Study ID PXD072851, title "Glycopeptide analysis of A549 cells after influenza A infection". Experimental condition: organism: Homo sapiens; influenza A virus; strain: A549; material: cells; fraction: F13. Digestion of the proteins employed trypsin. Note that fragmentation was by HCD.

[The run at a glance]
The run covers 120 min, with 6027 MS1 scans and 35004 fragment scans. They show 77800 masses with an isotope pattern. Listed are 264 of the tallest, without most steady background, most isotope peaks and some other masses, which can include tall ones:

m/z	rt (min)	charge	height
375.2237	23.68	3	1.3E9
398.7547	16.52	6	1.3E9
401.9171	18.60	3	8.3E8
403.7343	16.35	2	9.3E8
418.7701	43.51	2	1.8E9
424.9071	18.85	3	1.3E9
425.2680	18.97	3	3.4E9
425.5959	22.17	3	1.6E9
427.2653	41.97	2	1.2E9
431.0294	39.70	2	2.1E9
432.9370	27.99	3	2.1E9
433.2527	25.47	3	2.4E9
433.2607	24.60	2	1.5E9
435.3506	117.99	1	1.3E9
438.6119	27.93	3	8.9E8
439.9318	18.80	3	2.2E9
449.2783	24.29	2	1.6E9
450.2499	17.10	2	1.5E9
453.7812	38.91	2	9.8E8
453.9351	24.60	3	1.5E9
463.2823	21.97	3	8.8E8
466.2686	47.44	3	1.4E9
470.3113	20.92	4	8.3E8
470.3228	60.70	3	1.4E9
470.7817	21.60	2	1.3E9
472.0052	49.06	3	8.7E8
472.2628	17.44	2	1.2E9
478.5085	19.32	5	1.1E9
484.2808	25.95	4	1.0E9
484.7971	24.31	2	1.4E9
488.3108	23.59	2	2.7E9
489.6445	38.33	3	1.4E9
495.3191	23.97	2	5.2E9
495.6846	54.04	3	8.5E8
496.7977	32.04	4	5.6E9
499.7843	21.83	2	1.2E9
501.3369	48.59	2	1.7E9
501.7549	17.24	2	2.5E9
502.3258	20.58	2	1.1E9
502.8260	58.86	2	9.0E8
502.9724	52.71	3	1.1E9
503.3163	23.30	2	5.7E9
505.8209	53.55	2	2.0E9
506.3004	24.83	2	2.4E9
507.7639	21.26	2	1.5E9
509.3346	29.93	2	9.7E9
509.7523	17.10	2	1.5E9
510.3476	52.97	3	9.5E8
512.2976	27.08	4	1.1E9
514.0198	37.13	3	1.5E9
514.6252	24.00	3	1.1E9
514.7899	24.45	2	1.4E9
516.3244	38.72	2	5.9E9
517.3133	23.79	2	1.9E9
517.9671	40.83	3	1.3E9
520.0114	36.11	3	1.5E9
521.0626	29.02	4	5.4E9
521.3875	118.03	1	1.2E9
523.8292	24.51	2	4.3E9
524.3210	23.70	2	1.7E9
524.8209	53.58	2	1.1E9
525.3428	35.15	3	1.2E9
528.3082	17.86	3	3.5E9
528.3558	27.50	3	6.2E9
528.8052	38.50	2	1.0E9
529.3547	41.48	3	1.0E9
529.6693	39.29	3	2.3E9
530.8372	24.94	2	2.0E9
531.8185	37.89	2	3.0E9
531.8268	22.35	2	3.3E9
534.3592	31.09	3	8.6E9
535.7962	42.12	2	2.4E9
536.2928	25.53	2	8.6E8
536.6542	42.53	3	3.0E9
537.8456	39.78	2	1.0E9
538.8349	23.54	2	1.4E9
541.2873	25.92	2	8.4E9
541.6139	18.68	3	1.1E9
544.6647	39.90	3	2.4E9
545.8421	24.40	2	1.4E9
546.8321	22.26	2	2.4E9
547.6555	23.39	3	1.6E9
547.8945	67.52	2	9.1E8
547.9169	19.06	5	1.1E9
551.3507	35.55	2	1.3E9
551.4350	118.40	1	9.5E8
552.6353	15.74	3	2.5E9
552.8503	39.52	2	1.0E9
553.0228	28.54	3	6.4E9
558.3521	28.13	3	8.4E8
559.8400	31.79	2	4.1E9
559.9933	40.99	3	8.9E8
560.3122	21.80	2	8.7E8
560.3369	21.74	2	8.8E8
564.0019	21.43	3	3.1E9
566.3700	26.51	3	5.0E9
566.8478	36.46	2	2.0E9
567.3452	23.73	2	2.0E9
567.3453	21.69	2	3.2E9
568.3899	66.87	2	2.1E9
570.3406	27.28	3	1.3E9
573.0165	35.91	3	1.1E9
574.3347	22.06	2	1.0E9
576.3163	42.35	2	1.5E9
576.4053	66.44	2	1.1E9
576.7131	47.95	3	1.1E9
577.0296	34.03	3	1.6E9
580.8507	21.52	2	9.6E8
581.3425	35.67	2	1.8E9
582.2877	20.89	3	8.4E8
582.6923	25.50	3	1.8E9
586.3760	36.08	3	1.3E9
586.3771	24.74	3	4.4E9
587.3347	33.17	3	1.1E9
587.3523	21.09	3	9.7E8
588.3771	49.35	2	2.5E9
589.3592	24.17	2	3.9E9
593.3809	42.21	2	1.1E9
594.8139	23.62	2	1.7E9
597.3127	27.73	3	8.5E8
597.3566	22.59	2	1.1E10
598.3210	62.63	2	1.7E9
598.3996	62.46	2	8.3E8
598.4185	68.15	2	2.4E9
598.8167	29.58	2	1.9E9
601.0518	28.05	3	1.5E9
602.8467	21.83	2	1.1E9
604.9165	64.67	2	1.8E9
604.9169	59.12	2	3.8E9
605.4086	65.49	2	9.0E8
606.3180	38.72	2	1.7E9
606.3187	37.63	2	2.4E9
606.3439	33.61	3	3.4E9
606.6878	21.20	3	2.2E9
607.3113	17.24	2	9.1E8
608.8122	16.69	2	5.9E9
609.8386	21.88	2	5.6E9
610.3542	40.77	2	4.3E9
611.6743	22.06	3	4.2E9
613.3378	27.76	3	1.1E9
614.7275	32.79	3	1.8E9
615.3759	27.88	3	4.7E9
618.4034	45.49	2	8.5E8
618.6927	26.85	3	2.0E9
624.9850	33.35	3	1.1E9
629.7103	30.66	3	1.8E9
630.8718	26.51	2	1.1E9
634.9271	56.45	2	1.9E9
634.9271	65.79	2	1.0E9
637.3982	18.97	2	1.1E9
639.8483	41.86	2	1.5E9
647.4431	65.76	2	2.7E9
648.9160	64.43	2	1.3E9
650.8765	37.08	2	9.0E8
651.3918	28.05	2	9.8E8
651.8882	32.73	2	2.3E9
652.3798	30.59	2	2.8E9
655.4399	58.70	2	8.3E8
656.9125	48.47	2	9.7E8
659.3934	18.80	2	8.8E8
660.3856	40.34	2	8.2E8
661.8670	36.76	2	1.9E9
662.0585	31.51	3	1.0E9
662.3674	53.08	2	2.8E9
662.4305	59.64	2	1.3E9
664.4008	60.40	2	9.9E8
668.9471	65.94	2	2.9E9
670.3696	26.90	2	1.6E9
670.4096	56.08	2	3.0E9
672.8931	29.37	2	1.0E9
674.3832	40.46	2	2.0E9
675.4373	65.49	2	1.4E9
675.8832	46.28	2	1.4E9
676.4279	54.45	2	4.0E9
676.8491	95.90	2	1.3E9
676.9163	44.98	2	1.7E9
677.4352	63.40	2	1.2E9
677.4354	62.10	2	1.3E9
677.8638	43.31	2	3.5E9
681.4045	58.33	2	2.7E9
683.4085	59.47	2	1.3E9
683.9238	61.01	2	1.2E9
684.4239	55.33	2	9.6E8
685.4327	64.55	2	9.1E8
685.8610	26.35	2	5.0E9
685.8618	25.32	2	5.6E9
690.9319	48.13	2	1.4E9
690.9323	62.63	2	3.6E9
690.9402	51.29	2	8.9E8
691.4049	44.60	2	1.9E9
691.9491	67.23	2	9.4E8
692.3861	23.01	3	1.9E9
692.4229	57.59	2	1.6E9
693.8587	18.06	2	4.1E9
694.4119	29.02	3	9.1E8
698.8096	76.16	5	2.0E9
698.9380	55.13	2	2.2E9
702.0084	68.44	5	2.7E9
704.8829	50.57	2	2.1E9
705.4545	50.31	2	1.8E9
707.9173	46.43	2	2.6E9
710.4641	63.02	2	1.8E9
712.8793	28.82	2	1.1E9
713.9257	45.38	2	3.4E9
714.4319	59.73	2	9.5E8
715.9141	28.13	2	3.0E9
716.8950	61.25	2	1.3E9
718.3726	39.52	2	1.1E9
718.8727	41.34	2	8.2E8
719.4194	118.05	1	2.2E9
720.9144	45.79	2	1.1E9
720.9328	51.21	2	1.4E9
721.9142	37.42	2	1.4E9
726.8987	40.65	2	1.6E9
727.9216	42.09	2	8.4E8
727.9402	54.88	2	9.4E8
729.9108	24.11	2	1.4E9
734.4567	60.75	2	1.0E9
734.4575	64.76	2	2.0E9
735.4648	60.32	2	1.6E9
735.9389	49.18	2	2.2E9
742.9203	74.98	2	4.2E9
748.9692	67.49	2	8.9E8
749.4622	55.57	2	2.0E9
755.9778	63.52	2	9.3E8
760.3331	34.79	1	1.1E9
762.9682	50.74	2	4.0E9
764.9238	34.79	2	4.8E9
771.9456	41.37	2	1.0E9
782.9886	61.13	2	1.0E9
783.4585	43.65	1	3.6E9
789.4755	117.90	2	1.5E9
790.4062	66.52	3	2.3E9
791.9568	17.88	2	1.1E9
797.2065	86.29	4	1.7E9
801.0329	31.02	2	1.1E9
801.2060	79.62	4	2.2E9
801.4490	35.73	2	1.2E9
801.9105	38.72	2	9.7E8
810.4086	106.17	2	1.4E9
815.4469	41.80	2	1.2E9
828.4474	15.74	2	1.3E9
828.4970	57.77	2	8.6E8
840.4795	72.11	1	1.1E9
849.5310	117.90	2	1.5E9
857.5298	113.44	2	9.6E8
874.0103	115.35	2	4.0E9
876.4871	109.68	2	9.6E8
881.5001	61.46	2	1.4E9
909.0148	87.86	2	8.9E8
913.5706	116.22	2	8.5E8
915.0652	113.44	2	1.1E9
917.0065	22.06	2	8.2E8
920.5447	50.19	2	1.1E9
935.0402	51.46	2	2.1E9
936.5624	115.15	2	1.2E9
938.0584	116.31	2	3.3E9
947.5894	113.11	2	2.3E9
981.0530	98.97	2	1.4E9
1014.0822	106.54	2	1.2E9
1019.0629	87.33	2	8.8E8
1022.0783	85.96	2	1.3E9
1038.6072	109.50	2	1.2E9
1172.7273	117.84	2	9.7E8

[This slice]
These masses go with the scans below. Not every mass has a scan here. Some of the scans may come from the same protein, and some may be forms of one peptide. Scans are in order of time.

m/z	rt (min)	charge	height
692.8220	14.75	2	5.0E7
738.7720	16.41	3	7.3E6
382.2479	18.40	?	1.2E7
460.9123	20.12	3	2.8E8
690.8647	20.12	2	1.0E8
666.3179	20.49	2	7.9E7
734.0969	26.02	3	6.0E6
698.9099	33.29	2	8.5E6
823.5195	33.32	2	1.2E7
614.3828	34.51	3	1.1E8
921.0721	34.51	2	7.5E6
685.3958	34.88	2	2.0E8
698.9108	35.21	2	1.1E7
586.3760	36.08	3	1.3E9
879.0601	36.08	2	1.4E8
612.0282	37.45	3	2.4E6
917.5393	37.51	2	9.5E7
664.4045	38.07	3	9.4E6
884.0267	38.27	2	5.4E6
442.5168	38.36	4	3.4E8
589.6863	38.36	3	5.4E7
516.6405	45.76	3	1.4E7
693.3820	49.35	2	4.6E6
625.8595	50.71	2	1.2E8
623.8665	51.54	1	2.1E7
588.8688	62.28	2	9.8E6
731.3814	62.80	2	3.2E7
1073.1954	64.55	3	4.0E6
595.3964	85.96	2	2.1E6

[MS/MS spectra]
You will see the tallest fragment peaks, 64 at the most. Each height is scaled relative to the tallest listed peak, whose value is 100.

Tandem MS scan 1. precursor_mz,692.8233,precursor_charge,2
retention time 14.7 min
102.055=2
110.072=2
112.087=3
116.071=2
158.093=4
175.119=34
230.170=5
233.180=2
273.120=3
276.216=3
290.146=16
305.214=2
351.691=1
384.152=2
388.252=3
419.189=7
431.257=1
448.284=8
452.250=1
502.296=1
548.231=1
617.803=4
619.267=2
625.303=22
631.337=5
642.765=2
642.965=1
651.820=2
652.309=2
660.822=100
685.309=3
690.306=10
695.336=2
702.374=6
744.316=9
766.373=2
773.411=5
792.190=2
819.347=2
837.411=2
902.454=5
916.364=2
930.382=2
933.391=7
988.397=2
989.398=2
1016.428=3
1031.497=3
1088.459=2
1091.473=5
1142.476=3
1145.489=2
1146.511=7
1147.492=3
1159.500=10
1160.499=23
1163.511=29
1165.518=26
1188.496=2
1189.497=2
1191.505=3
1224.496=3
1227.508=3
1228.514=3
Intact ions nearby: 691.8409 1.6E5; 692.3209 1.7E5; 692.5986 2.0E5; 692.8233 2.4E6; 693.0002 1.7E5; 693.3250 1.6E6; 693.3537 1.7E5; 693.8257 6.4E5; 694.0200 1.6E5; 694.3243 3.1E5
Peak annotations:
| m/z | ion |
|---|---|
| 175.119 | y1+ +R |
| 290.146 | y2+ +D |
| 419.189 | y3+ +E |
| 548.231 | y4+ +E |
| 619.267 | y5+ +A |
| 690.306 | y6+ +A |
| 819.347 | y7+ +E |
| 933.391 | y8+ +N |
| 452.250 | b1+ +[+304.2071]-M[+15.9949] |
| 695.336 | b3+ +NE |
| 766.373 | b4+ +A |
| 837.411 | b5+ +A |
| 158.093 | y1-NH3+ |
| 273.120 | y2-NH3+ |
| 916.364 | y8-NH3+ |
| 502.296 | b2-CH4SO+ |
| 631.337 | b3-CH4SO+ |
| 702.374 | b4-CH4SO+ |
| 773.411 | b5-CH4SO+ |
| 902.454 | b6-CH4SO+ |
| 1031.497 | b7-CH4SO+ |
| 660.822 | precursor-CH4SO++ |
| 102.055 | imm. E |
| 112.087 | imm. R-NH3 |
| 305.214 | whole tag |
Top hit: [+304.2071]-M[+15.9949]NEAAEEDR (99%)
From: Protein IWS1 homolog (IWS1, Q96ST2)

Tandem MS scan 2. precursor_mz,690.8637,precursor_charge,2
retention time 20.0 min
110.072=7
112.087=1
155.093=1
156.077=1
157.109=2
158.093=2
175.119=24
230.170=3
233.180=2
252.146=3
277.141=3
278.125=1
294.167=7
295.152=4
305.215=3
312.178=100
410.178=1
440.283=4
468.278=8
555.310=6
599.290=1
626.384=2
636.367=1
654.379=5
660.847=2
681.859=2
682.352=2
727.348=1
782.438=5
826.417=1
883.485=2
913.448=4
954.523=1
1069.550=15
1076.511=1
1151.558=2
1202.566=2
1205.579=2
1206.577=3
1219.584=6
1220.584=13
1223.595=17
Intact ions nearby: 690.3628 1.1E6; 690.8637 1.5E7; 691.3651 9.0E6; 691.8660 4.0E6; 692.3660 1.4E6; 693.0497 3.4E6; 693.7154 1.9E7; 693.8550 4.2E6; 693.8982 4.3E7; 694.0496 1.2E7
Peak annotations:
| m/z | ion |
|---|---|
| 175.119 | y1+ +R |
| 312.178 | y2+ +H |
| 599.290 | y5+ +TAD |
| 727.348 | y6+ +Q |
| 826.417 | y7+ +V |
| 913.448 | y8+ +S |
| 468.278 | b1+ +[+304.2071]-Y |
| 555.310 | b2+ +S |
| 654.379 | b3+ +V |
| 782.438 | b4+ +Q |
| 883.485 | b5+ +T |
| 954.523 | b6+ +A |
| 1069.550 | b7+ +D |
| 157.109 | y1-H2O+ |
| 158.093 | y1-NH3+ |
| 294.167 | y2-H2O+ |
| 295.152 | y2-NH3+ |
| 410.178 | y3-NH3+ |
| 636.367 | b3-H2O+ |
| 440.283 | a1+ |
| 626.384 | a3+ |
| 681.859 | precursor-H2O++ |
| 682.352 | precursor-NH3++ |
| 110.072 | imm. H |
| 112.087 | imm. R-NH3 |
| 305.215 | whole tag |
Top hit: [+304.2071]-YSVQTADHR (99%)
From: Fascin (FSCN1, Q16658)

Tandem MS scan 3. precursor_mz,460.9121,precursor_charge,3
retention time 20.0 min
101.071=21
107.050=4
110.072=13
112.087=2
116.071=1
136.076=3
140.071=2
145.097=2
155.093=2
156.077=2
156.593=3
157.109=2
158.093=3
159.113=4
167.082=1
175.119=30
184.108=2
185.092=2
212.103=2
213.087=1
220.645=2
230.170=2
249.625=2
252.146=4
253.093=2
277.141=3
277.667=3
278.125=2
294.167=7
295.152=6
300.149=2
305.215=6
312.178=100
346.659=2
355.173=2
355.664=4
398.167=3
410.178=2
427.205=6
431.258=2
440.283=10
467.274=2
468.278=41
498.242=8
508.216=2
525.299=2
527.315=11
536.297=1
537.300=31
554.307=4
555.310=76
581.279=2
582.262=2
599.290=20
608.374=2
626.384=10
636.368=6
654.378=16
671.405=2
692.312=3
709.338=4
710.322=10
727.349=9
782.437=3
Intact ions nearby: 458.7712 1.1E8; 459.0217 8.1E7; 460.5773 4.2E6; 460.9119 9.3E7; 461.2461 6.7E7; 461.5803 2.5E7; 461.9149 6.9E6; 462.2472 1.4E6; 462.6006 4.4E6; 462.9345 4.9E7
The same neutral mass as scan 2, in a different charge state and at about the same time. The peaks in common include that scan's b1+, b2+, b3+, b4+, y1+, y2+, y5+ and y6+.
Peak annotations:
| m/z | ion |
|---|---|
| 175.119 | y1+ +R |
| 312.178 | y2+ +H |
| 156.593 | y2++ |
| 427.205 | y3+ +D |
| 498.242 | y4+ +A |
| 249.625 | y4++ |
| 599.290 | y5+ +T |
| 300.149 | y5++ |
| 727.349 | y6+ +Q |
| 468.278 | b1+ +[+304.2071]-Y |
| 555.310 | b2+ +S |
| 654.378 | b3+ +V |
| 782.437 | b4+ +Q |
| 157.109 | y1-H2O+ |
| 158.093 | y1-NH3+ |
| 294.167 | y2-H2O+ |
| 295.152 | y2-NH3+ |
| 410.178 | y3-NH3+ |
| 581.279 | y5-H2O+ |
| 582.262 | y5-NH3+ |
| 709.338 | y6-H2O+ |
| 710.322 | y6-NH3+ |
| 355.173 | y6-H2O++ |
| 355.664 | y6-NH3++ |
| 537.300 | b2-H2O+ |
| 636.368 | b3-H2O+ |
| 440.283 | a1+ |
| 527.315 | a2+ |
| 626.384 | a3+ |
| 253.093 | int(DH) |
| 101.071 | imm. Q |
| 110.072 | imm. H |
| 112.087 | imm. R-NH3 |
| 136.076 | imm. Y |
| 305.215 | whole tag |
Top hit: [+304.2071]-YSVQTADHR (99%)
From: Fascin (FSCN1, Q16658)

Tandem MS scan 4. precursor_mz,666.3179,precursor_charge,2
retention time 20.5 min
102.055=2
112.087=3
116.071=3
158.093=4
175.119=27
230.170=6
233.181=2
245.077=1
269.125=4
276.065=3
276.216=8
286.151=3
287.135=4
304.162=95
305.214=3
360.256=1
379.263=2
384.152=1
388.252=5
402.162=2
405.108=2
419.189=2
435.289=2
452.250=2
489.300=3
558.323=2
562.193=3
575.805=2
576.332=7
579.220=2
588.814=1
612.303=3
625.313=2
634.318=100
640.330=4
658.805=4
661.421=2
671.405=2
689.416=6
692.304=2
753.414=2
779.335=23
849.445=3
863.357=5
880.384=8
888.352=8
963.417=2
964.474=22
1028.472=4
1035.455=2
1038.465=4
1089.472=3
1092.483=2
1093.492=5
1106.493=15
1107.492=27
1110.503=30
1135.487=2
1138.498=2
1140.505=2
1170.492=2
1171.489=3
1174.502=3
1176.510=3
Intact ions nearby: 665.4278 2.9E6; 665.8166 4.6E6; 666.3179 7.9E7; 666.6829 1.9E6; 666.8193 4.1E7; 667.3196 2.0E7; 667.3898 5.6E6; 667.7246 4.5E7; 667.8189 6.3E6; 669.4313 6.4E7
Peak annotations:
| m/z | ion |
|---|---|
| 175.119 | y1+ +R |
| 304.162 | y2+ +E |
| 419.189 | y3+ +D |
| 579.220 | y4+ +C[+57.0215] |
| 692.304 | y5+ +I |
| 779.335 | y6+ +S |
| 880.384 | y7+ +T |
| 452.250 | b1+ +[+304.2071]-M[+15.9949] |
| 640.330 | b3+ +TS |
| 753.414 | b4+ +I |
| 1028.472 | b6+ +C[+57.0215]D |
| 158.093 | y1-NH3+ |
| 286.151 | y2-H2O+ |
| 287.135 | y2-NH3+ |
| 402.162 | y3-NH3+ |
| 562.193 | y4-NH3+ |
| 863.357 | y7-NH3+ |
| 489.300 | b2-CH4SO+ |
| 576.332 | b3-CH4SO+ |
| 689.416 | b4-CH4SO+ |
| 849.445 | b5-CH4SO+ |
| 964.474 | b6-CH4SO+ |
| 634.318 | precursor-CH4SO++ |
| 405.108 | int(C[+57.0215]DE) |
| 102.055 | imm. E |
| 112.087 | imm. R-NH3 |
| 305.214 | whole tag |
Top hit: [+304.2071]-M[+15.9949]TSIC[+57.0215]DER (99%)
From: ATP-citrate synthase (ACLY, P53396)

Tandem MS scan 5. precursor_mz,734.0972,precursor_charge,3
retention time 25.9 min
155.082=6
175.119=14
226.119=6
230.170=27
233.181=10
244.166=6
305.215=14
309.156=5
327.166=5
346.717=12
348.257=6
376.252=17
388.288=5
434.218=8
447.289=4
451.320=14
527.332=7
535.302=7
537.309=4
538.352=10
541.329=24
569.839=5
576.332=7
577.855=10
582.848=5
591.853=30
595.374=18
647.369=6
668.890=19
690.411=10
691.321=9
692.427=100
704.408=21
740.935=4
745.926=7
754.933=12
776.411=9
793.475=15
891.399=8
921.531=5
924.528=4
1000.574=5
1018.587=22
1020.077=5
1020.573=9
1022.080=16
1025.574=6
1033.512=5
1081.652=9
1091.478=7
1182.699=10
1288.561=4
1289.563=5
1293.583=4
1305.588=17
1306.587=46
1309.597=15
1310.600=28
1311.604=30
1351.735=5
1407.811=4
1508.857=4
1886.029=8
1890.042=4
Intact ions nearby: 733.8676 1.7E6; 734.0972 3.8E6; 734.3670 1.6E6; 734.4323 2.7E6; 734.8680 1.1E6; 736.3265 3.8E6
Peak annotations:
| m/z | ion |
|---|---|
| 451.320 | y1+ +K[+304.2071] |
| 538.352 | y2+ +S |
| 595.374 | y3+ +G |
| 692.427 | y4+ +P |
| 346.717 | y4++ |
| 793.475 | y5+ +T |
| 921.531 | y7+ +GA |
| 1018.587 | y8+ +P |
| 376.252 | b1+ +[+304.2071]-A |
| 1081.652 | b5+ |
| 541.329 | b5++ |
| 1182.699 | b6+ +T |
| 591.853 | b6++ |
| 668.890 | b8++ +PG |
| 1407.811 | b9+ +A |
| 704.408 | b9++ |
| 1508.857 | b10+ +T |
| 754.933 | b10++ |
| 1000.574 | y8-H2O+ |
| 582.848 | b6-H2O++ |
| 745.926 | b10-H2O++ |
| 348.257 | a1+ |
| 155.082 | int(PG) |
| 226.119 | int(PGA) |
| 327.166 | int(TPGA) |
| 305.215 | whole tag |
Top hit: [+304.2071]-AK[+304.2071]GSETPGATPGSK[+304.2071] (99%)
From: Splicing factor 3B subunit 1 (SF3B1, O75533)

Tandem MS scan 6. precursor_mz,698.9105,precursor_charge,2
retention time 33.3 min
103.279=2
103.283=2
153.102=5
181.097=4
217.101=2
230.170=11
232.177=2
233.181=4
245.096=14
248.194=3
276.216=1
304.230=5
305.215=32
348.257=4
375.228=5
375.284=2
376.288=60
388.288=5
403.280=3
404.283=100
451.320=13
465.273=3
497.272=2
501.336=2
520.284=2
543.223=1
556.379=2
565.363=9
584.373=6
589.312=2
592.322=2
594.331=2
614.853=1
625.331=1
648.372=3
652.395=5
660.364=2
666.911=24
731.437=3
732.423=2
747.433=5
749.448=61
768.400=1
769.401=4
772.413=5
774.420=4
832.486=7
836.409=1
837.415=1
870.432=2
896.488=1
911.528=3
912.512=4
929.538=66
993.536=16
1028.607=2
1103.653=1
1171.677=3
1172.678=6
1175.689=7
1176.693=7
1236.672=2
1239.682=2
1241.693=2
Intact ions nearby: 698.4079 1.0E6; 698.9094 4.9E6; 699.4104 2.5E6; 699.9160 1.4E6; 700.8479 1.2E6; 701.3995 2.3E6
Peak annotations:
| m/z | ion |
|---|---|
| 451.320 | y1+ +K[+304.2071] |
| 565.363 | y2+ +N |
| 652.395 | y3+ +S |
| 749.448 | y4+ +P |
| 375.228 | y4++ |
| 896.488 | y5+ +M[+15.9949] |
| 993.536 | y6+ +P |
| 497.272 | y6++ |
| 404.283 | b1+ +[+304.2071]-V |
| 501.336 | b2+ +P |
| 648.372 | b3+ +M[+15.9949] |
| 731.437 | y4-H2O+ |
| 732.423 | y4-NH3+ |
| 832.486 | y5-CH4SO+ |
| 929.538 | y6-CH4SO+ |
| 465.273 | y6-CH4SO++ |
| 584.373 | b3-CH4SO+ |
| 376.288 | a1+ |
| 666.911 | precursor-CH4SO++ |
| 217.101 | int(PM[+15.9949]-CO) |
| 245.096 | int(PM[+15.9949]) |
| 543.223 | int(PM[+15.9949]PSN) |
| 305.215 | whole tag |
Top hit: [+304.2071]-VPM[+15.9949]PSNK[+304.2071] (99%)
From: Protein IWS1 homolog (IWS1, Q96ST2)

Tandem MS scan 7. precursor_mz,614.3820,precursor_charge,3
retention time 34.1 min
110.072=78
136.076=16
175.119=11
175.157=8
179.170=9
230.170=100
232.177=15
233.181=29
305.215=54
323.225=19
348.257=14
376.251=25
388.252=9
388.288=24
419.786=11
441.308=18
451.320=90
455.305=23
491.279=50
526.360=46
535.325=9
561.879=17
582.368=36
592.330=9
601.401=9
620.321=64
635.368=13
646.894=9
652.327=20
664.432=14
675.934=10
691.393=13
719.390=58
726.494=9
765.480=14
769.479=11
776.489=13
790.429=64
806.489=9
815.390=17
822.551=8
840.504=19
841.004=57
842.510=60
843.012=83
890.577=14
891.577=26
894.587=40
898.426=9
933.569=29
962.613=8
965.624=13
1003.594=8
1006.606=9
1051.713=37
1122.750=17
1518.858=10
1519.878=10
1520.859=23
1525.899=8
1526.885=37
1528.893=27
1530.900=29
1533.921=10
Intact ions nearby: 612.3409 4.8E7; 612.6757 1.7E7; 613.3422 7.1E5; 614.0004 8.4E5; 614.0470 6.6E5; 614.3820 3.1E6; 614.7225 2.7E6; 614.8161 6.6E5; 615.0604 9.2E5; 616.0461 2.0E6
Peak annotations:
| m/z | ion |
|---|---|
| 451.320 | y1+ +K[+304.2071] |
| 1051.713 | y4+ +PAK[+304.2071] |
| 526.360 | y4++ |
| 1122.750 | y5+ +A |
| 561.879 | y5++ |
| 675.934 | y7++ +EV |
| 376.251 | b1+ +[+304.2071]-A |
| 491.279 | b2+ +D |
| 620.321 | b3+ +E |
| 719.390 | b4+ +V |
| 790.429 | b5+ +A |
| 348.257 | a1+ |
| 592.330 | a3+ |
| 691.393 | a4+ |
| 601.401 | int(PAK[+304.2071]) |
| 305.215 | whole tag |
Top hit: [+304.2071]-ADEVAPAK[+304.2071]K[+304.2071] (99%)
From: ATP-citrate synthase (ACLY, P53396)

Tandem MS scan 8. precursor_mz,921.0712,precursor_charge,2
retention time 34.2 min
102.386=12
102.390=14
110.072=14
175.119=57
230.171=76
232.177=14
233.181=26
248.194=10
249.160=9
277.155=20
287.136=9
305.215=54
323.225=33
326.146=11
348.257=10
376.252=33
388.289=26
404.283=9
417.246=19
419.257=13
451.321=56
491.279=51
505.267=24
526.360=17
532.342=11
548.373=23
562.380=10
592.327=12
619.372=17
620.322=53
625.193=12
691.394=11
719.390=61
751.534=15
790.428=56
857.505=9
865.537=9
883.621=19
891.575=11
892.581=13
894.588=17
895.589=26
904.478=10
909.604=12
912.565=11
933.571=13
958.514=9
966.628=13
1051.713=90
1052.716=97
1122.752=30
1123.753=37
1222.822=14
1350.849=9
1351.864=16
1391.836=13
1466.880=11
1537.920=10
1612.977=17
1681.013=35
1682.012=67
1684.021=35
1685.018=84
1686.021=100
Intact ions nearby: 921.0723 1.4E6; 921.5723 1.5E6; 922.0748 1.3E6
Same neutral mass as scan 7, in a different charge state and at about the same time. Recurring here: scan 7's b2+, b3+, b4+, b5+, y1+, y4+, y4++ and y5+.
Peak annotations:
| m/z | ion |
|---|---|
| 451.321 | y1+ +K[+304.2071] |
| 883.621 | y2+ +K[+304.2071] |
| 1051.713 | y4+ +PA |
| 526.360 | y4++ |
| 1122.752 | y5+ +A |
| 1350.849 | y7+ +EV |
| 376.252 | b1+ +[+304.2071]-A |
| 491.279 | b2+ +D |
| 620.322 | b3+ +E |
| 719.390 | b4+ +V |
| 790.428 | b5+ +A |
| 958.514 | b7+ +PA |
| 348.257 | a1+ |
| 592.327 | a3+ |
| 691.394 | a4+ |
| 912.565 | precursor-NH3++ |
| 305.215 | whole tag |
| 1052.716 | y4+ iso1 |
| 1123.753 | y5+ iso1 |
Top hit: [+304.2071]-ADEVAPAK[+304.2071]K[+304.2071] (99%)
From: ATP-citrate synthase (ACLY, P53396)

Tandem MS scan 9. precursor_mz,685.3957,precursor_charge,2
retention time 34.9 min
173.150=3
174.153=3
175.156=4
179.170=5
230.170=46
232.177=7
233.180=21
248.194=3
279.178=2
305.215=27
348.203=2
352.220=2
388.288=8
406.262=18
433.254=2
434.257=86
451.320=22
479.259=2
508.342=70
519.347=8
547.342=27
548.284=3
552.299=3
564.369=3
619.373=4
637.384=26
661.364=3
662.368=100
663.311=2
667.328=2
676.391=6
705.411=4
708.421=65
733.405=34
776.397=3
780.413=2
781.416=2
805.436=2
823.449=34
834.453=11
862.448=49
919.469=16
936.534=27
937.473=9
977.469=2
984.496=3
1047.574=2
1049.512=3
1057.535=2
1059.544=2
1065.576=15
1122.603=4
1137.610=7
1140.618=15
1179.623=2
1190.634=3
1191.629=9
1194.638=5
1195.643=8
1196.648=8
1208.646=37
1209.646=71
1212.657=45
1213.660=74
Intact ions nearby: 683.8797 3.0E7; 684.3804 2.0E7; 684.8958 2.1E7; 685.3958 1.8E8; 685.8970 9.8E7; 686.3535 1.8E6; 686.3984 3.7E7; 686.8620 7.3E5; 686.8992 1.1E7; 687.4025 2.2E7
Peak annotations:
| m/z | ion |
|---|---|
| 451.320 | y1+ +K[+304.2071] |
| 508.342 | y2+ +G |
| 637.384 | y3+ +E |
| 708.421 | y4+ +A |
| 823.449 | y5+ +D |
| 936.534 | y6+ +I |
| 434.257 | b1+ +[+304.2071]-E |
| 547.342 | b2+ +I |
| 662.368 | b3+ +D |
| 733.405 | b4+ +A |
| 862.448 | b5+ +E |
| 919.469 | b6+ +G |
| 619.373 | y3-H2O+ |
| 805.436 | y5-H2O+ |
| 406.262 | a1+ |
| 519.347 | a2+ |
| 705.411 | a4+ |
| 834.453 | a5+ |
| 676.391 | precursor-H2O++ |
| 305.215 | whole tag |
Top hit: [+304.2071]-EIDAEGK[+304.2071] (99%)
From: Mitochondrial import receptor subunit TOM70 (TOMM70, O94826)

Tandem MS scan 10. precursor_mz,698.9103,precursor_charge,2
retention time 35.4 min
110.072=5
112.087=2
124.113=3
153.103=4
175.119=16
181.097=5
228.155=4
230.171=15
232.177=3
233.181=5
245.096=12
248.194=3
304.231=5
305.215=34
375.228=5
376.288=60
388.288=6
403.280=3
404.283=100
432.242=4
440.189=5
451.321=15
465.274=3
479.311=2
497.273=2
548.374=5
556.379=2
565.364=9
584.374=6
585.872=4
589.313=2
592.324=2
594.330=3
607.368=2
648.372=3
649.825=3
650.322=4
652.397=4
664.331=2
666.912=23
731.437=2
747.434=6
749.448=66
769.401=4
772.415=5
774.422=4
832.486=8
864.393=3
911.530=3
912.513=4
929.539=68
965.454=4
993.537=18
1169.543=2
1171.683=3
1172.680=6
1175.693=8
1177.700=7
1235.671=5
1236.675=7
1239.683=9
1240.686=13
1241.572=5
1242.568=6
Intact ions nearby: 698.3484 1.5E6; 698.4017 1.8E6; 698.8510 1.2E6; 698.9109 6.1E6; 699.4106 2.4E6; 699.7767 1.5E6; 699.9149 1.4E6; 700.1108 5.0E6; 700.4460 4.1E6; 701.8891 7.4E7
The same precursor as scan 6, but 2 min later. Recurring here: scan 6's b3+, y1+, y2+, y3+, y4+, y4++, y6+ and y6++.
Peak annotations:
| m/z | ion |
|---|---|
| 451.321 | y1+ +K[+304.2071] |
| 565.364 | y2+ +N |
| 652.397 | y3+ +S |
| 749.448 | y4+ +P |
| 375.228 | y4++ |
| 993.537 | y6+ +PM[+15.9949] |
| 497.273 | y6++ |
| 404.283 | b1+ +[+304.2071]-V |
| 648.372 | b3+ +PM[+15.9949] |
| 731.437 | y4-H2O+ |
| 832.486 | y5-CH4SO+ |
| 929.539 | y6-CH4SO+ |
| 465.274 | y6-CH4SO++ |
| 584.374 | b3-CH4SO+ |
| 376.288 | a1+ |
| 666.912 | precursor-CH4SO++ |
| 245.096 | int(PM[+15.9949]) |
| 305.215 | whole tag |
Top hit: [+304.2071]-VPM[+15.9949]PSNK[+304.2071] (98%)
From: Protein IWS1 homolog (IWS1, Q96ST2)

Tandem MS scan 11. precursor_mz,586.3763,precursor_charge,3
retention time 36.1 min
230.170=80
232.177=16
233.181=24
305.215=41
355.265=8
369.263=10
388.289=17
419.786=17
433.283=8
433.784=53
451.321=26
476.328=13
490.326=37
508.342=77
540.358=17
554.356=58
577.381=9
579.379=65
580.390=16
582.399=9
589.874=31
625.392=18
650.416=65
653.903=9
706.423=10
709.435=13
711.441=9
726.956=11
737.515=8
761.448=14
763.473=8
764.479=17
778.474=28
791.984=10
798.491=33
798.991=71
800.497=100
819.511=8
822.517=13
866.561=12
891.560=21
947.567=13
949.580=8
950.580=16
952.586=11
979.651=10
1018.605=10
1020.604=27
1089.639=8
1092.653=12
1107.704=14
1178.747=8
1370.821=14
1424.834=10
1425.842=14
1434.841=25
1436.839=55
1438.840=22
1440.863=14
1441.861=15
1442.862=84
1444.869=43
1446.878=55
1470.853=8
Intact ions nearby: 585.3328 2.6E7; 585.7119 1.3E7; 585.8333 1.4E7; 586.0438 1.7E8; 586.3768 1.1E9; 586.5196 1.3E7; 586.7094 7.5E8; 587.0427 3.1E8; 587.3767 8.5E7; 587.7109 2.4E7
Peak annotations:
| m/z | ion |
|---|---|
| 451.321 | y1+ +K[+304.2071] |
| 508.342 | y2+ +G |
| 579.379 | y3+ +A |
| 650.416 | y4+ +A |
| 778.474 | y5+ +Q |
| 891.560 | y6+ +L |
| 1020.604 | y7+ +E |
| 737.515 | b1+ +[+304.2071]-K[+304.2071] |
| 369.263 | b1++ |
| 866.561 | b2+ +E |
| 433.784 | b2++ |
| 979.651 | b3+ +L |
| 490.326 | b3++ |
| 1107.704 | b4+ +Q |
| 554.356 | b4++ |
| 1178.747 | b5+ +A |
| 589.874 | b5++ |
| 625.392 | b6++ +A |
| 653.903 | b7++ +G |
| 761.448 | y5-NH3+ |
| 305.215 | whole tag |
Top hit: [+304.2071]-K[+304.2071]ELQAAGK[+304.2071] (99%)
From: Glucose-6-phosphate isomerase (GPI, P06744)

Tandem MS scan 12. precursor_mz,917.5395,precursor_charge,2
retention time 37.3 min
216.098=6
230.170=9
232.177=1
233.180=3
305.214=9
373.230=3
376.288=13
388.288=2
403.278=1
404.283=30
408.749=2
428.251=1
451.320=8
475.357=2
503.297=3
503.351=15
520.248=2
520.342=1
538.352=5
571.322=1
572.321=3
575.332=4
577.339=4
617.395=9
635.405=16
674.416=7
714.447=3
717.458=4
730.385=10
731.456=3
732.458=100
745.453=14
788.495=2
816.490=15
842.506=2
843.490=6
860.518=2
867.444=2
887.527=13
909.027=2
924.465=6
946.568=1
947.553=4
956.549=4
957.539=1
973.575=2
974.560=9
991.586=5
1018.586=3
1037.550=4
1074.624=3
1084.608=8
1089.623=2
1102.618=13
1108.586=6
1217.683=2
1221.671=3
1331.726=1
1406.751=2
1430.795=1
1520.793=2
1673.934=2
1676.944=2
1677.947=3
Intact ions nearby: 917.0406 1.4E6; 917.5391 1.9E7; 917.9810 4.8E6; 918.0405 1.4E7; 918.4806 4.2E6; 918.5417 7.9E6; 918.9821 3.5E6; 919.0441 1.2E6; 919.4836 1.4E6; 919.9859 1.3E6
Peak annotations:
| m/z | ion |
|---|---|
| 451.320 | y1+ +K[+304.2071] |
| 538.352 | y2+ +S |
| 635.405 | y3+ +P |
| 732.458 | y4+ +P |
| 860.518 | y5+ +Q |
| 947.553 | y6+ +S |
| 1018.586 | y7+ +A |
| 1089.623 | y8+ +A |
| 1217.683 | y10+ +GA |
| 1331.726 | y11+ +N |
| 1430.795 | y12+ +V |
| 404.283 | b1+ +[+304.2071]-V |
| 503.351 | b2+ +V |
| 617.395 | b3+ +N |
| 674.416 | b4+ +G |
| 745.453 | b5+ +A |
| 816.490 | b6+ +A |
| 887.527 | b7+ +A |
| 974.560 | b8+ +S |
| 1102.618 | b9+ +Q |
| 520.342 | y2-H2O+ |
| 714.447 | y4-H2O+ |
| 842.506 | y5-H2O+ |
| 843.490 | y5-NH3+ |
| 572.321 | y9-NH3++ |
| 956.549 | b8-H2O+ |
| 957.539 | b8-NH3+ |
| 1084.608 | b9-H2O+ |
| 376.288 | a1+ |
| 475.357 | a2+ |
| 717.458 | a5+ |
| 788.495 | a6+ |
| 946.568 | a8+ |
| 1074.624 | a9+ |
| 909.027 | precursor-NH3++ |
| 216.098 | int(SQ) |
| 305.214 | whole tag |
Top hit: [+304.2071]-VVNGAAASQPPSK[+304.2071] (99%)
From: Splicing factor 3B subunit 1 (SF3B1, O75533)

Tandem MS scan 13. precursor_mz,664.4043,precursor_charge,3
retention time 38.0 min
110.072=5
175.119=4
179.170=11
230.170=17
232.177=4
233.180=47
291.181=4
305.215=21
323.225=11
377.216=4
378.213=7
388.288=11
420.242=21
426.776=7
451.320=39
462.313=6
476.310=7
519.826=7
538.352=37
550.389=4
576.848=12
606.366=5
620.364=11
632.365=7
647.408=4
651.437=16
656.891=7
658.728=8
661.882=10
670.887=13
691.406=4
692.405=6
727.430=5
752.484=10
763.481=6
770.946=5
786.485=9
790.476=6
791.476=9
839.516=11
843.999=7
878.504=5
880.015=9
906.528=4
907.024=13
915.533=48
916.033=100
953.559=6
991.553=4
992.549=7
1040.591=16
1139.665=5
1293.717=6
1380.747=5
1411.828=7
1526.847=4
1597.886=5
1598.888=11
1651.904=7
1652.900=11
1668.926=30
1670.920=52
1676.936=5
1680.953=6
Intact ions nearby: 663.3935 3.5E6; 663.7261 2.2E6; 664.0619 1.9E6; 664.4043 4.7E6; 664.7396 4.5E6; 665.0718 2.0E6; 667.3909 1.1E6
Peak annotations:
| m/z | ion |
|---|---|
| 451.320 | y1+ +K[+304.2071] |
| 538.352 | y2+ +S |
| 651.437 | y3+ +L |
| 752.484 | y4+ +T |
| 839.516 | y5+ +S |
| 953.559 | y6+ +N |
| 1040.591 | y7+ +S |
| 1139.665 | y8+ +V |
| 786.485 | y9++ +K[+304.2071] |
| 420.242 | b1+ +[+304.2071]-D |
| 426.776 | b2++ +K[+304.2071] |
| 476.310 | b3++ +V |
| 519.826 | b4++ +S |
| 576.848 | b5++ +N |
| 620.364 | b6++ +S |
| 670.887 | b7++ +T |
| 727.430 | b8++ +L |
| 770.946 | b9++ +S |
| 661.882 | b7-H2O++ |
| 658.728 | precursor-NH3+++ |
| 305.215 | whole tag |
Top hit: [+304.2071]-DK[+304.2071]VSNSTLSK[+304.2071] (99%)
From: Isoform 4 of Microtubule-associated protein 2 (MAP2, P11137-4)

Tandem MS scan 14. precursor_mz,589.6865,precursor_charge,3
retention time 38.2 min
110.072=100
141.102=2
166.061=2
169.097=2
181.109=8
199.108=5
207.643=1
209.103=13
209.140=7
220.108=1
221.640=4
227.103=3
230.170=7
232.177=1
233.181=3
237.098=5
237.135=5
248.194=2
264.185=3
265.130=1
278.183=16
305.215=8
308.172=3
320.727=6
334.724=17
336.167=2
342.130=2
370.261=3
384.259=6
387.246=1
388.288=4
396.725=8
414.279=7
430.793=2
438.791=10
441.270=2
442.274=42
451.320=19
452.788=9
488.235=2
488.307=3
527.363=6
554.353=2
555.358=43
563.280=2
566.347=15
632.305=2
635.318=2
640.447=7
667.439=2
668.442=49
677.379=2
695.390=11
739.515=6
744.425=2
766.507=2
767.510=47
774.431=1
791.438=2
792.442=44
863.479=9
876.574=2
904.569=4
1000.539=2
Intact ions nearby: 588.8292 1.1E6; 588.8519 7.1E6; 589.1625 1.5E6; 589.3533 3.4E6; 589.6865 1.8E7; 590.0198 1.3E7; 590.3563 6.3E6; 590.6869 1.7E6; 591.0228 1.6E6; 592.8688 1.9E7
Peak annotations:
| m/z | ion |
|---|---|
| 451.320 | y1+ +K[+304.2071] |
| 566.347 | y2+ +D |
| 695.390 | y3+ +E |
| 792.442 | y4+ +P |
| 396.725 | y4++ |
| 863.479 | y5+ +A |
| 1000.539 | y6+ +H |
| 442.274 | b1+ +[+304.2071]-H |
| 221.640 | b1++ |
| 555.358 | b2+ +L |
| 278.183 | b2++ |
| 668.442 | b3+ +L |
| 334.724 | b3++ |
| 767.510 | b4+ +V |
| 384.259 | b4++ |
| 904.569 | b5+ +H |
| 452.788 | b5++ |
| 488.307 | b6++ +A |
| 677.379 | y3-H2O+ |
| 774.431 | y4-H2O+ |
| 414.279 | a1+ |
| 527.363 | a2+ |
| 640.447 | a3+ |
| 739.515 | a4+ |
| 876.574 | a5+ |
| 141.102 | int(AP-CO) |
| 169.097 | int(AP) |
| 181.109 | int(HA-CO) |
| 199.108 | int(PE-CO) |
| 209.103 | int(HA) |
| 209.140 | int(VH-CO) |
| 227.103 | int(PE) |
| 237.135 | int(VH) |
| 308.172 | int(VHA) |
| 342.130 | int(PED) |
| 110.072 | imm. H |
| 305.215 | whole tag |
Top hit: [+304.2071]-HLLVHAPEDK[+304.2071] (99%)
From: ATP-citrate synthase (ACLY, P53396)

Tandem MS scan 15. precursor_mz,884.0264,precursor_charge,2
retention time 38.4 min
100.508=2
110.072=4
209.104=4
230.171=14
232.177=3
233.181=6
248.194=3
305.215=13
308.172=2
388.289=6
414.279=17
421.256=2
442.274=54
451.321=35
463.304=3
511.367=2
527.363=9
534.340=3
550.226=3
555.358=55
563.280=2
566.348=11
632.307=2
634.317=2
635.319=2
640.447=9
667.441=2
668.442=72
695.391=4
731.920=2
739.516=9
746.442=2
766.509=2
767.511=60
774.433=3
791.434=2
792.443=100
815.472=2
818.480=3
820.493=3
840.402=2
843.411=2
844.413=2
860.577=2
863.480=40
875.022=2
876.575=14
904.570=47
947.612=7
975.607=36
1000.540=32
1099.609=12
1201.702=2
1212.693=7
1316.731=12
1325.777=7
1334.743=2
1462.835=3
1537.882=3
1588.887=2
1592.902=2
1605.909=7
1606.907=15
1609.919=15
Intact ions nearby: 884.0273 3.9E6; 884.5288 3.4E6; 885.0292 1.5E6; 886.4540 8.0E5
The same neutral mass as scan 14, at another charge and at about the same time. The peaks in common include that scan's b4+, b5+, y1+, y2+, y3+, y4+, y5+ and y6+.
Peak annotations:
| m/z | ion |
|---|---|
| 451.321 | y1+ +K[+304.2071] |
| 566.348 | y2+ +D |
| 695.391 | y3+ +E |
| 792.443 | y4+ +P |
| 863.480 | y5+ +A |
| 1000.540 | y6+ +H |
| 1099.609 | y7+ +V |
| 1212.693 | y8+ +L |
| 1325.777 | y9+ +L |
| 442.274 | b1+ +[+304.2071]-H |
| 555.358 | b2+ +L |
| 668.442 | b3+ +L |
| 767.511 | b4+ +V |
| 904.570 | b5+ +H |
| 975.607 | b6+ +A |
| 1201.702 | b8+ +PE |
| 1316.731 | b9+ +D |
| 774.433 | y4-H2O+ |
| 414.279 | a1+ |
| 527.363 | a2+ |
| 640.447 | a3+ |
| 739.516 | a4+ |
| 876.575 | a5+ |
| 947.612 | a6+ |
| 875.022 | precursor-H2O++ |
| 209.104 | int(HA) |
| 308.172 | int(VHA) |
| 421.256 | int(LVHA) |
| 463.304 | int(LLVH) |
| 110.072 | imm. H |
| 305.215 | whole tag |
Top hit: [+304.2071]-HLLVHAPEDK[+304.2071] (99%)
From: ATP-citrate synthase (ACLY, P53396)

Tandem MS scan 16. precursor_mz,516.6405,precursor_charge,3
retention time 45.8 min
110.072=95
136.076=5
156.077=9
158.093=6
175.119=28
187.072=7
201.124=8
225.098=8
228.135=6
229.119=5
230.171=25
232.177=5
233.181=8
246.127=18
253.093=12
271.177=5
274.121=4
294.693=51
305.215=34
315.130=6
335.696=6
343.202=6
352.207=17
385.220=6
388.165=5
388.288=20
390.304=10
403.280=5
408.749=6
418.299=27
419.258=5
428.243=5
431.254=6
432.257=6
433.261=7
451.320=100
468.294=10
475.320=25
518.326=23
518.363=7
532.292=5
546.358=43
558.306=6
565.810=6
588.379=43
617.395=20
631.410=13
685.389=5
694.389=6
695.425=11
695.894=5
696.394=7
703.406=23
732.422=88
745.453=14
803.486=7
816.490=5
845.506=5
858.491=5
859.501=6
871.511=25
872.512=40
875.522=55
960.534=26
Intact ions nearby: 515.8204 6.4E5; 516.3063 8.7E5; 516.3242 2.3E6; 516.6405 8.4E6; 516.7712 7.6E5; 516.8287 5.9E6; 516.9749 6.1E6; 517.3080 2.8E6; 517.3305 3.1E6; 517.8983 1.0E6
Peak annotations:
| m/z | ion |
|---|---|
| 451.320 | y1+ +K[+304.2071] |
| 588.379 | y2+ +H |
| 294.693 | y2++ |
| 703.406 | y3+ +D |
| 352.207 | y3++ |
| 816.490 | y4+ +I |
| 408.749 | y4++ |
| 565.810 | y8++ |
| 418.299 | b1+ +[+304.2071]-L |
| 475.320 | b2+ +G |
| 546.358 | b3+ +A |
| 617.395 | b4+ +A |
| 732.422 | b5+ +D |
| 845.506 | b6+ +I |
| 960.534 | b7+ +D |
| 685.389 | y3-H2O+ |
| 343.202 | y3-H2O++ |
| 390.304 | a1+ |
| 518.363 | a3+ |
| 187.072 | int(AD) |
| 201.124 | int(DI-CO) |
| 225.098 | int(DH-CO) |
| 229.119 | int(DI) |
| 253.093 | int(DH) |
| 315.130 | int(GAAD) |
| 110.072 | imm. H |
| 305.215 | whole tag |
Top hit: [+304.2071]-LGAADIDHK[+304.2071] (99%)
From: Splicing factor 3B subunit 1 (SF3B1, O75533)

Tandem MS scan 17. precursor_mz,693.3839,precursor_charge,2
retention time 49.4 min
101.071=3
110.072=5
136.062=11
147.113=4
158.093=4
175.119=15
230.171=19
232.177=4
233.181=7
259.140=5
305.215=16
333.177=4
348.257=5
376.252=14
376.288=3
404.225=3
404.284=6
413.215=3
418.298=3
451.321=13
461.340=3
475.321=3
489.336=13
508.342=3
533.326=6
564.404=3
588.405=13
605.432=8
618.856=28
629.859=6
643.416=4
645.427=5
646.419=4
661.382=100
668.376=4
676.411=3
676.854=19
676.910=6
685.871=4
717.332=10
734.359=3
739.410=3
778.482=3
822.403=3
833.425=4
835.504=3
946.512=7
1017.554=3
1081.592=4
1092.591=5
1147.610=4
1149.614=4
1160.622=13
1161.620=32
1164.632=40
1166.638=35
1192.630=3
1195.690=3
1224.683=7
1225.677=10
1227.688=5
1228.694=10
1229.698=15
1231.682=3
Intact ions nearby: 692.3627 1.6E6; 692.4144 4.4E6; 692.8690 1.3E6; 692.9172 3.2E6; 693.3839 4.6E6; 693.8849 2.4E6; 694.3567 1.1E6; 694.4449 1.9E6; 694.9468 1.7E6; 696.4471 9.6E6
Peak annotations:
| m/z | ion |
|---|---|
| 175.119 | y1+ +R |
| 404.225 | y3+ +QT |
| 376.252 | b1+ +[+304.2071]-A |
| 489.336 | b2+ +I |
| 588.405 | b3+ +V |
| 778.482 | b4+ +W[+3.9949] |
| 835.504 | b5+ +G |
| 158.093 | y1-NH3+ |
| 259.140 | y2-NH3+ |
| 734.359 | y6-CH4SO+ |
| 833.425 | y7-CH4SO+ |
| 946.512 | y8-CH4SO+ |
| 1092.591 | b7-H2O+ |
| 348.257 | a1+ |
| 461.340 | a2+ |
| 661.382 | precursor-CH4SO++ |
| 101.071 | imm. Q |
| 305.215 | whole tag |
Top hit: [+304.2071]-AIVW[+3.9949]GM[+15.9949]QTR (40%)
From: ATP-citrate synthase (ACLY, P53396), if the peptide is right

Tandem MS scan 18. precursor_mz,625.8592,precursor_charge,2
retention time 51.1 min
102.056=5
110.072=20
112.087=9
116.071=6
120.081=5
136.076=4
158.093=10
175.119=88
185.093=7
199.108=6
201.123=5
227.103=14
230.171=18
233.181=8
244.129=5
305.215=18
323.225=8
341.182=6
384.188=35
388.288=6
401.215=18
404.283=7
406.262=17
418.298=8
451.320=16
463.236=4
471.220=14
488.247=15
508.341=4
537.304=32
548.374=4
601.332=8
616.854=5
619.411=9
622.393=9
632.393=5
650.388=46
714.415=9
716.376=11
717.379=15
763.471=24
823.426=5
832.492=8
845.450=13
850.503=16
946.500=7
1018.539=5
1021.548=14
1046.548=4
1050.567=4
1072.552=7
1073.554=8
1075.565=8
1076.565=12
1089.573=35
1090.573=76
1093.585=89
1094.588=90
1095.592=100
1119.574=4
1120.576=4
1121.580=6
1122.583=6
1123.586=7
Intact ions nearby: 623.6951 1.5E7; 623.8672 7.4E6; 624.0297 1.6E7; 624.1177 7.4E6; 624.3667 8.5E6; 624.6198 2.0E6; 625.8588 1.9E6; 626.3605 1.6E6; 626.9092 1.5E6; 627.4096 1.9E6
Peak annotations:
| m/z | ion |
|---|---|
| 175.119 | y1+ +R |
| 401.215 | y3+ +PE |
| 488.247 | y4+ +S |
| 601.332 | y5+ +I |
| 714.415 | y6+ +I |
| 845.450 | y7+ +M |
| 406.262 | b1+ +[+304.2071]-T |
| 537.304 | b2+ +M |
| 650.388 | b3+ +I |
| 763.471 | b4+ +I |
| 850.503 | b5+ +S |
| 158.093 | y1-NH3+ |
| 384.188 | y3-NH3+ |
| 471.220 | y4-NH3+ |
| 832.492 | b5-H2O+ |
| 622.393 | a3+ |
| 616.854 | precursor-H2O++ |
| 102.056 | imm. E |
| 112.087 | imm. R-NH3 |
| 305.215 | whole tag |
Top hit: [+304.2071]-TMIISPER (99%)
From: Splicing factor 3B subunit 1 (SF3B1, O75533)

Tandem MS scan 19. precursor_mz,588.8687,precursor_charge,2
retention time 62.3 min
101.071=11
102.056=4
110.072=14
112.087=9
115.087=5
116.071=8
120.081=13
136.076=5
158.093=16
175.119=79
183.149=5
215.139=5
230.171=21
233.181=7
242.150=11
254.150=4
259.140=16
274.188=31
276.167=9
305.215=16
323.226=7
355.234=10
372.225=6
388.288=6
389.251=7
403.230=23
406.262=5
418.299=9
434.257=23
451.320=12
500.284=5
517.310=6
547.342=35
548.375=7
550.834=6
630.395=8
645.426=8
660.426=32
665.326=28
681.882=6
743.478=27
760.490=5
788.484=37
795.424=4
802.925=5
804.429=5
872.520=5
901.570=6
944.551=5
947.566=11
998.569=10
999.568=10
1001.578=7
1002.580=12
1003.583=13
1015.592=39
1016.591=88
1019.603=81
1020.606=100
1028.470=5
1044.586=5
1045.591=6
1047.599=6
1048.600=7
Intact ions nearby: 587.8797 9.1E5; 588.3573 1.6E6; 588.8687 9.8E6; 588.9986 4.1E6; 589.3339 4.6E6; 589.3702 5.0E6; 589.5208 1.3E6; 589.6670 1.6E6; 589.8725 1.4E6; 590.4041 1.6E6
Peak annotations:
| m/z | ion |
|---|---|
| 175.119 | y1+ +R |
| 276.167 | y2+ +T |
| 389.251 | y3+ +I |
| 517.310 | y4+ +Q |
| 630.395 | y5+ +L |
| 743.478 | y6+ +I |
| 434.257 | b1+ +[+304.2071]-E |
| 547.342 | b2+ +I |
| 660.426 | b3+ +L |
| 788.484 | b4+ +Q |
| 901.570 | b5+ +I |
| 158.093 | y1-NH3+ |
| 259.140 | y2-NH3+ |
| 372.225 | y3-NH3+ |
| 500.284 | y4-NH3+ |
| 406.262 | a1+ |
| 760.490 | a4+ |
| 355.234 | int(ILQ) |
| 101.071 | imm. Q |
| 102.056 | imm. E |
| 112.087 | imm. R-NH3 |
| 305.215 | whole tag |
Top hit: [+304.2071]-EILQITR (99%)
From: FGFR1 oncogene partner 2 (FGFR1OP2, Q9NVK5)

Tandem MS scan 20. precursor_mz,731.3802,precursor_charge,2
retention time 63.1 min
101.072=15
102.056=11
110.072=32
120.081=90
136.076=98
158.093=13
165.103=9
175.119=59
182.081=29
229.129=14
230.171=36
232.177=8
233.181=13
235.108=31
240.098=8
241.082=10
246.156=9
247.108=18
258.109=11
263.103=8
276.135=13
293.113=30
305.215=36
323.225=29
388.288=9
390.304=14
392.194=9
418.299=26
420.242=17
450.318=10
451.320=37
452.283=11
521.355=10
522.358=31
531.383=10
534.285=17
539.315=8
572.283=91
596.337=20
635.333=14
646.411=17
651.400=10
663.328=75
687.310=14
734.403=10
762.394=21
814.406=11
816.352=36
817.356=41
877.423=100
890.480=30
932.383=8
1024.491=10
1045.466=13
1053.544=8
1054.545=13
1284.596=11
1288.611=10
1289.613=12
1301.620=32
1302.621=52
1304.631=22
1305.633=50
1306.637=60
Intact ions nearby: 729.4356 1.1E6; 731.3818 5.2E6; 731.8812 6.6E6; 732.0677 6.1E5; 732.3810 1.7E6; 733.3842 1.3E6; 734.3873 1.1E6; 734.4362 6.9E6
Peak annotations:
| m/z | ion |
|---|---|
| 175.119 | y1+ +R |
| 246.156 | y2+ +A |
| 572.283 | y4+ +YY |
| 687.310 | y5+ +D |
| 816.352 | y6+ +E |
| 418.299 | b1+ +[+304.2071]-L |
| 531.383 | b2+ +I |
| 646.411 | b3+ +D |
| 890.480 | b5+ +ED |
| 1053.544 | b6+ +Y |
| 158.093 | y1-NH3+ |
| 229.129 | y2-NH3+ |
| 392.194 | y3-NH3+ |
| 390.304 | a1+ |
| 102.056 | imm. E |
| 136.076 | imm. Y |
| 305.215 | whole tag |
Top hit: [+304.2071]-LIDEDYYAR (99%)
From: Splicing factor 3B subunit 1 (SF3B1, O75533)

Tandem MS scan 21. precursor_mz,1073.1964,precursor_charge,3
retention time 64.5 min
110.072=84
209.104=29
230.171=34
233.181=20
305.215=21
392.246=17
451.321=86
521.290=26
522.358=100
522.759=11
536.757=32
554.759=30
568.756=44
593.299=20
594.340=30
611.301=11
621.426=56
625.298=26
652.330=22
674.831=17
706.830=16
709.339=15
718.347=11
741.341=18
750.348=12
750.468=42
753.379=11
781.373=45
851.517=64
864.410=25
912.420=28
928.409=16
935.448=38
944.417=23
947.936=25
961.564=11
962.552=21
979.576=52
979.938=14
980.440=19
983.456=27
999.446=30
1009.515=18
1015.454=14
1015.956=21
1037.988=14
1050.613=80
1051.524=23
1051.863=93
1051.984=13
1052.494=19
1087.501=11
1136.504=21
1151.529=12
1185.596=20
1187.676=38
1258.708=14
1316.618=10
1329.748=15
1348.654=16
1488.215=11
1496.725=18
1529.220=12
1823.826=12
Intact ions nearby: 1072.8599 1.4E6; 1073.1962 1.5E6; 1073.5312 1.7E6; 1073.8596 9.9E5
Peak annotations:
| m/z | ion |
|---|---|
| 451.321 | y1+ +K[+304.2071] |
| 522.358 | y2+ +A |
| 621.426 | y3+ +V |
| 750.468 | y4+ +E |
| 851.517 | y5+ +T |
| 979.576 | y6+ +Q |
| 1050.613 | y7+ +A |
| 1187.676 | y8+ +H |
| 594.340 | y8++ |
| 1258.708 | y9+ +A |
| 1329.748 | y10+ +A |
| 1348.654 | y21++ |
| 392.246 | b1+ +[+304.2071]-S |
| 521.290 | b2+ +E |
| 652.330 | b3+ +M |
| 781.373 | b4+ +E |
| 928.409 | b5+ +M[+15.9949] |
| 999.446 | b6+ +A |
| 1136.504 | b7+ +H |
| 568.756 | b7++ |
| 625.298 | b8++ +L |
| 706.830 | b9++ +Y |
| 750.348 | b10++ +S |
| 944.417 | b13++ +LC[+57.0215]D |
| 979.938 | b14++ +A |
| 1015.454 | b15++ +A |
| 961.564 | y6-H2O+ |
| 962.552 | y6-NH3+ |
| 864.410 | b5-CH4SO+ |
| 935.448 | b6-CH4SO+ |
| 1185.596 | b8-CH4SO+ |
| 741.341 | b10-H2O++ |
| 1823.826 | b13-CH4SO+ |
| 753.379 | a4+ |
| 1051.524 | precursor-CH4SO+++ |
| 209.104 | int(AH) |
| 110.072 | imm. H |
| 305.215 | whole tag |
| 980.440 | b14++ iso1 |
| 1015.956 | b15++ iso1 |
| 1051.863 | precursor-CH4SO+++ iso1 |
Top hit: [+304.2071]-SEMEM[+15.9949]AHLYSLC[+57.0215]DAAHAQTEVAK[+304.2071] as its M+1 isotope (99%)
From: Mitochondrial import receptor subunit TOM70 (TOMM70, O94826)

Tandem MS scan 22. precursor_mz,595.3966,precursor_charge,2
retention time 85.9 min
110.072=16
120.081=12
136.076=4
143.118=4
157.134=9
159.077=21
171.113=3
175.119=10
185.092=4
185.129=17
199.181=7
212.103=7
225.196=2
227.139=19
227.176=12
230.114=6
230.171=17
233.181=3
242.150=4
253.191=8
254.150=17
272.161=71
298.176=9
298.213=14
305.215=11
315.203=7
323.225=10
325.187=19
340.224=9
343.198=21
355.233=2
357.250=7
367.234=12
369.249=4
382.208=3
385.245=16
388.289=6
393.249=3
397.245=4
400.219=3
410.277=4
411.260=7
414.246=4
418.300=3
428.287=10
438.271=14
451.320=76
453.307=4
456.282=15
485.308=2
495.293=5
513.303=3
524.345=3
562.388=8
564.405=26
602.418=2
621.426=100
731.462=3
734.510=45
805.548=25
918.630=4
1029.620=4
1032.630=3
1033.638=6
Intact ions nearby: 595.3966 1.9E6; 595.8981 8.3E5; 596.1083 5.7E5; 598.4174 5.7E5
Peak annotations:
| m/z | ion |
|---|---|
| 451.320 | y1+ +K[+304.2071] |
| 564.405 | y2+ +L |
| 621.426 | y3+ +G |
| 734.510 | y4+ +L |
| 805.548 | y5+ +A |
| 918.630 | y6+ +L |
| 159.077 | b2+ +SA |
| 272.161 | b3+ +L |
| 385.245 | b4+ +L |
| 456.282 | b5+ +A |
| 254.150 | b3-H2O+ |
| 367.234 | b4-H2O+ |
| 438.271 | b5-H2O+ |
| 357.250 | a4+ |
| 428.287 | a5+ |
| 143.118 | int(LG-CO) |
| 157.134 | int(AL-CO) |
| 171.113 | int(LG) |
| 185.129 | int(AL) |
| 199.181 | int(LL-CO) |
| 227.176 | int(LL) |
| 242.150 | int(ALG) |
| 298.213 | int(ALL) |
| 355.233 | int(LALG) |
| 369.249 | int(ALLA) |
| 305.215 | whole tag |
Top hit: SALLALGLK[+304.2071] (99%)
From: Splicing factor 3A subunit 3 (SF3A3, Q12874)

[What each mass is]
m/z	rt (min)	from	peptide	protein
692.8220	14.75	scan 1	[+304.2071]-M[+15.9949]NEAAEEDR	IWS1
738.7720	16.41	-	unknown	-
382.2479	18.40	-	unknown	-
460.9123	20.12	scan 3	[+304.2071]-YSVQTADHR	FSCN1
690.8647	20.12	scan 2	[+304.2071]-YSVQTADHR	FSCN1
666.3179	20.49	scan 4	[+304.2071]-M[+15.9949]TSIC[+57.0215]DER	ACLY
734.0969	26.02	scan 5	[+304.2071]-AK[+304.2071]GSETPGATPGSK[+304.2071]	SF3B1
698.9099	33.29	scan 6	[+304.2071]-VPM[+15.9949]PSNK[+304.2071]	IWS1
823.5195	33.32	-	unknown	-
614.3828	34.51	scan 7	[+304.2071]-ADEVAPAK[+304.2071]K[+304.2071]	ACLY
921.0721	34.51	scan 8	[+304.2071]-ADEVAPAK[+304.2071]K[+304.2071]	ACLY
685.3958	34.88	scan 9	[+304.2071]-EIDAEGK[+304.2071]	TOMM70
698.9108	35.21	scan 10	[+304.2071]-VPM[+15.9949]PSNK[+304.2071]	IWS1
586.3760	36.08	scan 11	[+304.2071]-K[+304.2071]ELQAAGK[+304.2071]	GPI
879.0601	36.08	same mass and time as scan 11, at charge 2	[+304.2071]-K[+304.2071]ELQAAGK[+304.2071]	GPI
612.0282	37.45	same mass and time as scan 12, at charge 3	[+304.2071]-VVNGAAASQPPSK[+304.2071]	SF3B1
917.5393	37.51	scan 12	[+304.2071]-VVNGAAASQPPSK[+304.2071]	SF3B1
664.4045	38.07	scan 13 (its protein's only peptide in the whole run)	[+304.2071]-DK[+304.2071]VSNSTLSK[+304.2071]	MAP2 (rests on one peptide)
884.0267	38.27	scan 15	[+304.2071]-HLLVHAPEDK[+304.2071]	ACLY
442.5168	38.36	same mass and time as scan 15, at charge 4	[+304.2071]-HLLVHAPEDK[+304.2071]	ACLY
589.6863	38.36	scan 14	[+304.2071]-HLLVHAPEDK[+304.2071]	ACLY
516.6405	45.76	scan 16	[+304.2071]-LGAADIDHK[+304.2071]	SF3B1
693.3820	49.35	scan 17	[+304.2071]-AIVW[+3.9949]GM[+15.9949]QTR (only a guess)	ACLY, if the peptide is right
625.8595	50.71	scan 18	[+304.2071]-TMIISPER	SF3B1
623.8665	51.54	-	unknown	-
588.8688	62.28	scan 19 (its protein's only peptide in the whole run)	[+304.2071]-EILQITR	FGFR1OP2 (rests on one peptide)
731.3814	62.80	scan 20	[+304.2071]-LIDEDYYAR	SF3B1
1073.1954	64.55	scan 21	[+304.2071]-SEMEM[+15.9949]AHLYSLC[+57.0215]DAAHAQTEVAK[+304.2071] as its M+1 isotope	TOMM70
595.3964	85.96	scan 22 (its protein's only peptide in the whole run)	SALLALGLK[+304.2071]	SF3A3 (rests on one peptide)

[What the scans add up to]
- Scans 1, 6 and 10: 2 peptides of Protein IWS1 homolog (IWS1, Q96ST2). These scans cover residues 567-575 and 754-760 of its 819 residues.
- Scans 4, 7, 8, 14 and 15: 3 peptides of ATP-citrate synthase (ACLY, P53396). These scans cover residues 168-177, 461-469 and 841-848 of its 1101 residues. Scan 17 may belong here too.
- Scans 5, 12, 16, 18 and 20: 5 peptides of Splicing factor 3B subunit 1 (SF3B1, O75533). These scans cover residues 125-132, 183-195, 239-252, 582-590 and 879-887 of its 1304 residues.
- Scans 9 and 21: 2 peptides of Mitochondrial import receptor subunit TOM70 (TOMM70, O94826). These scans cover residues 320-326 and 577-599 of its 608 residues.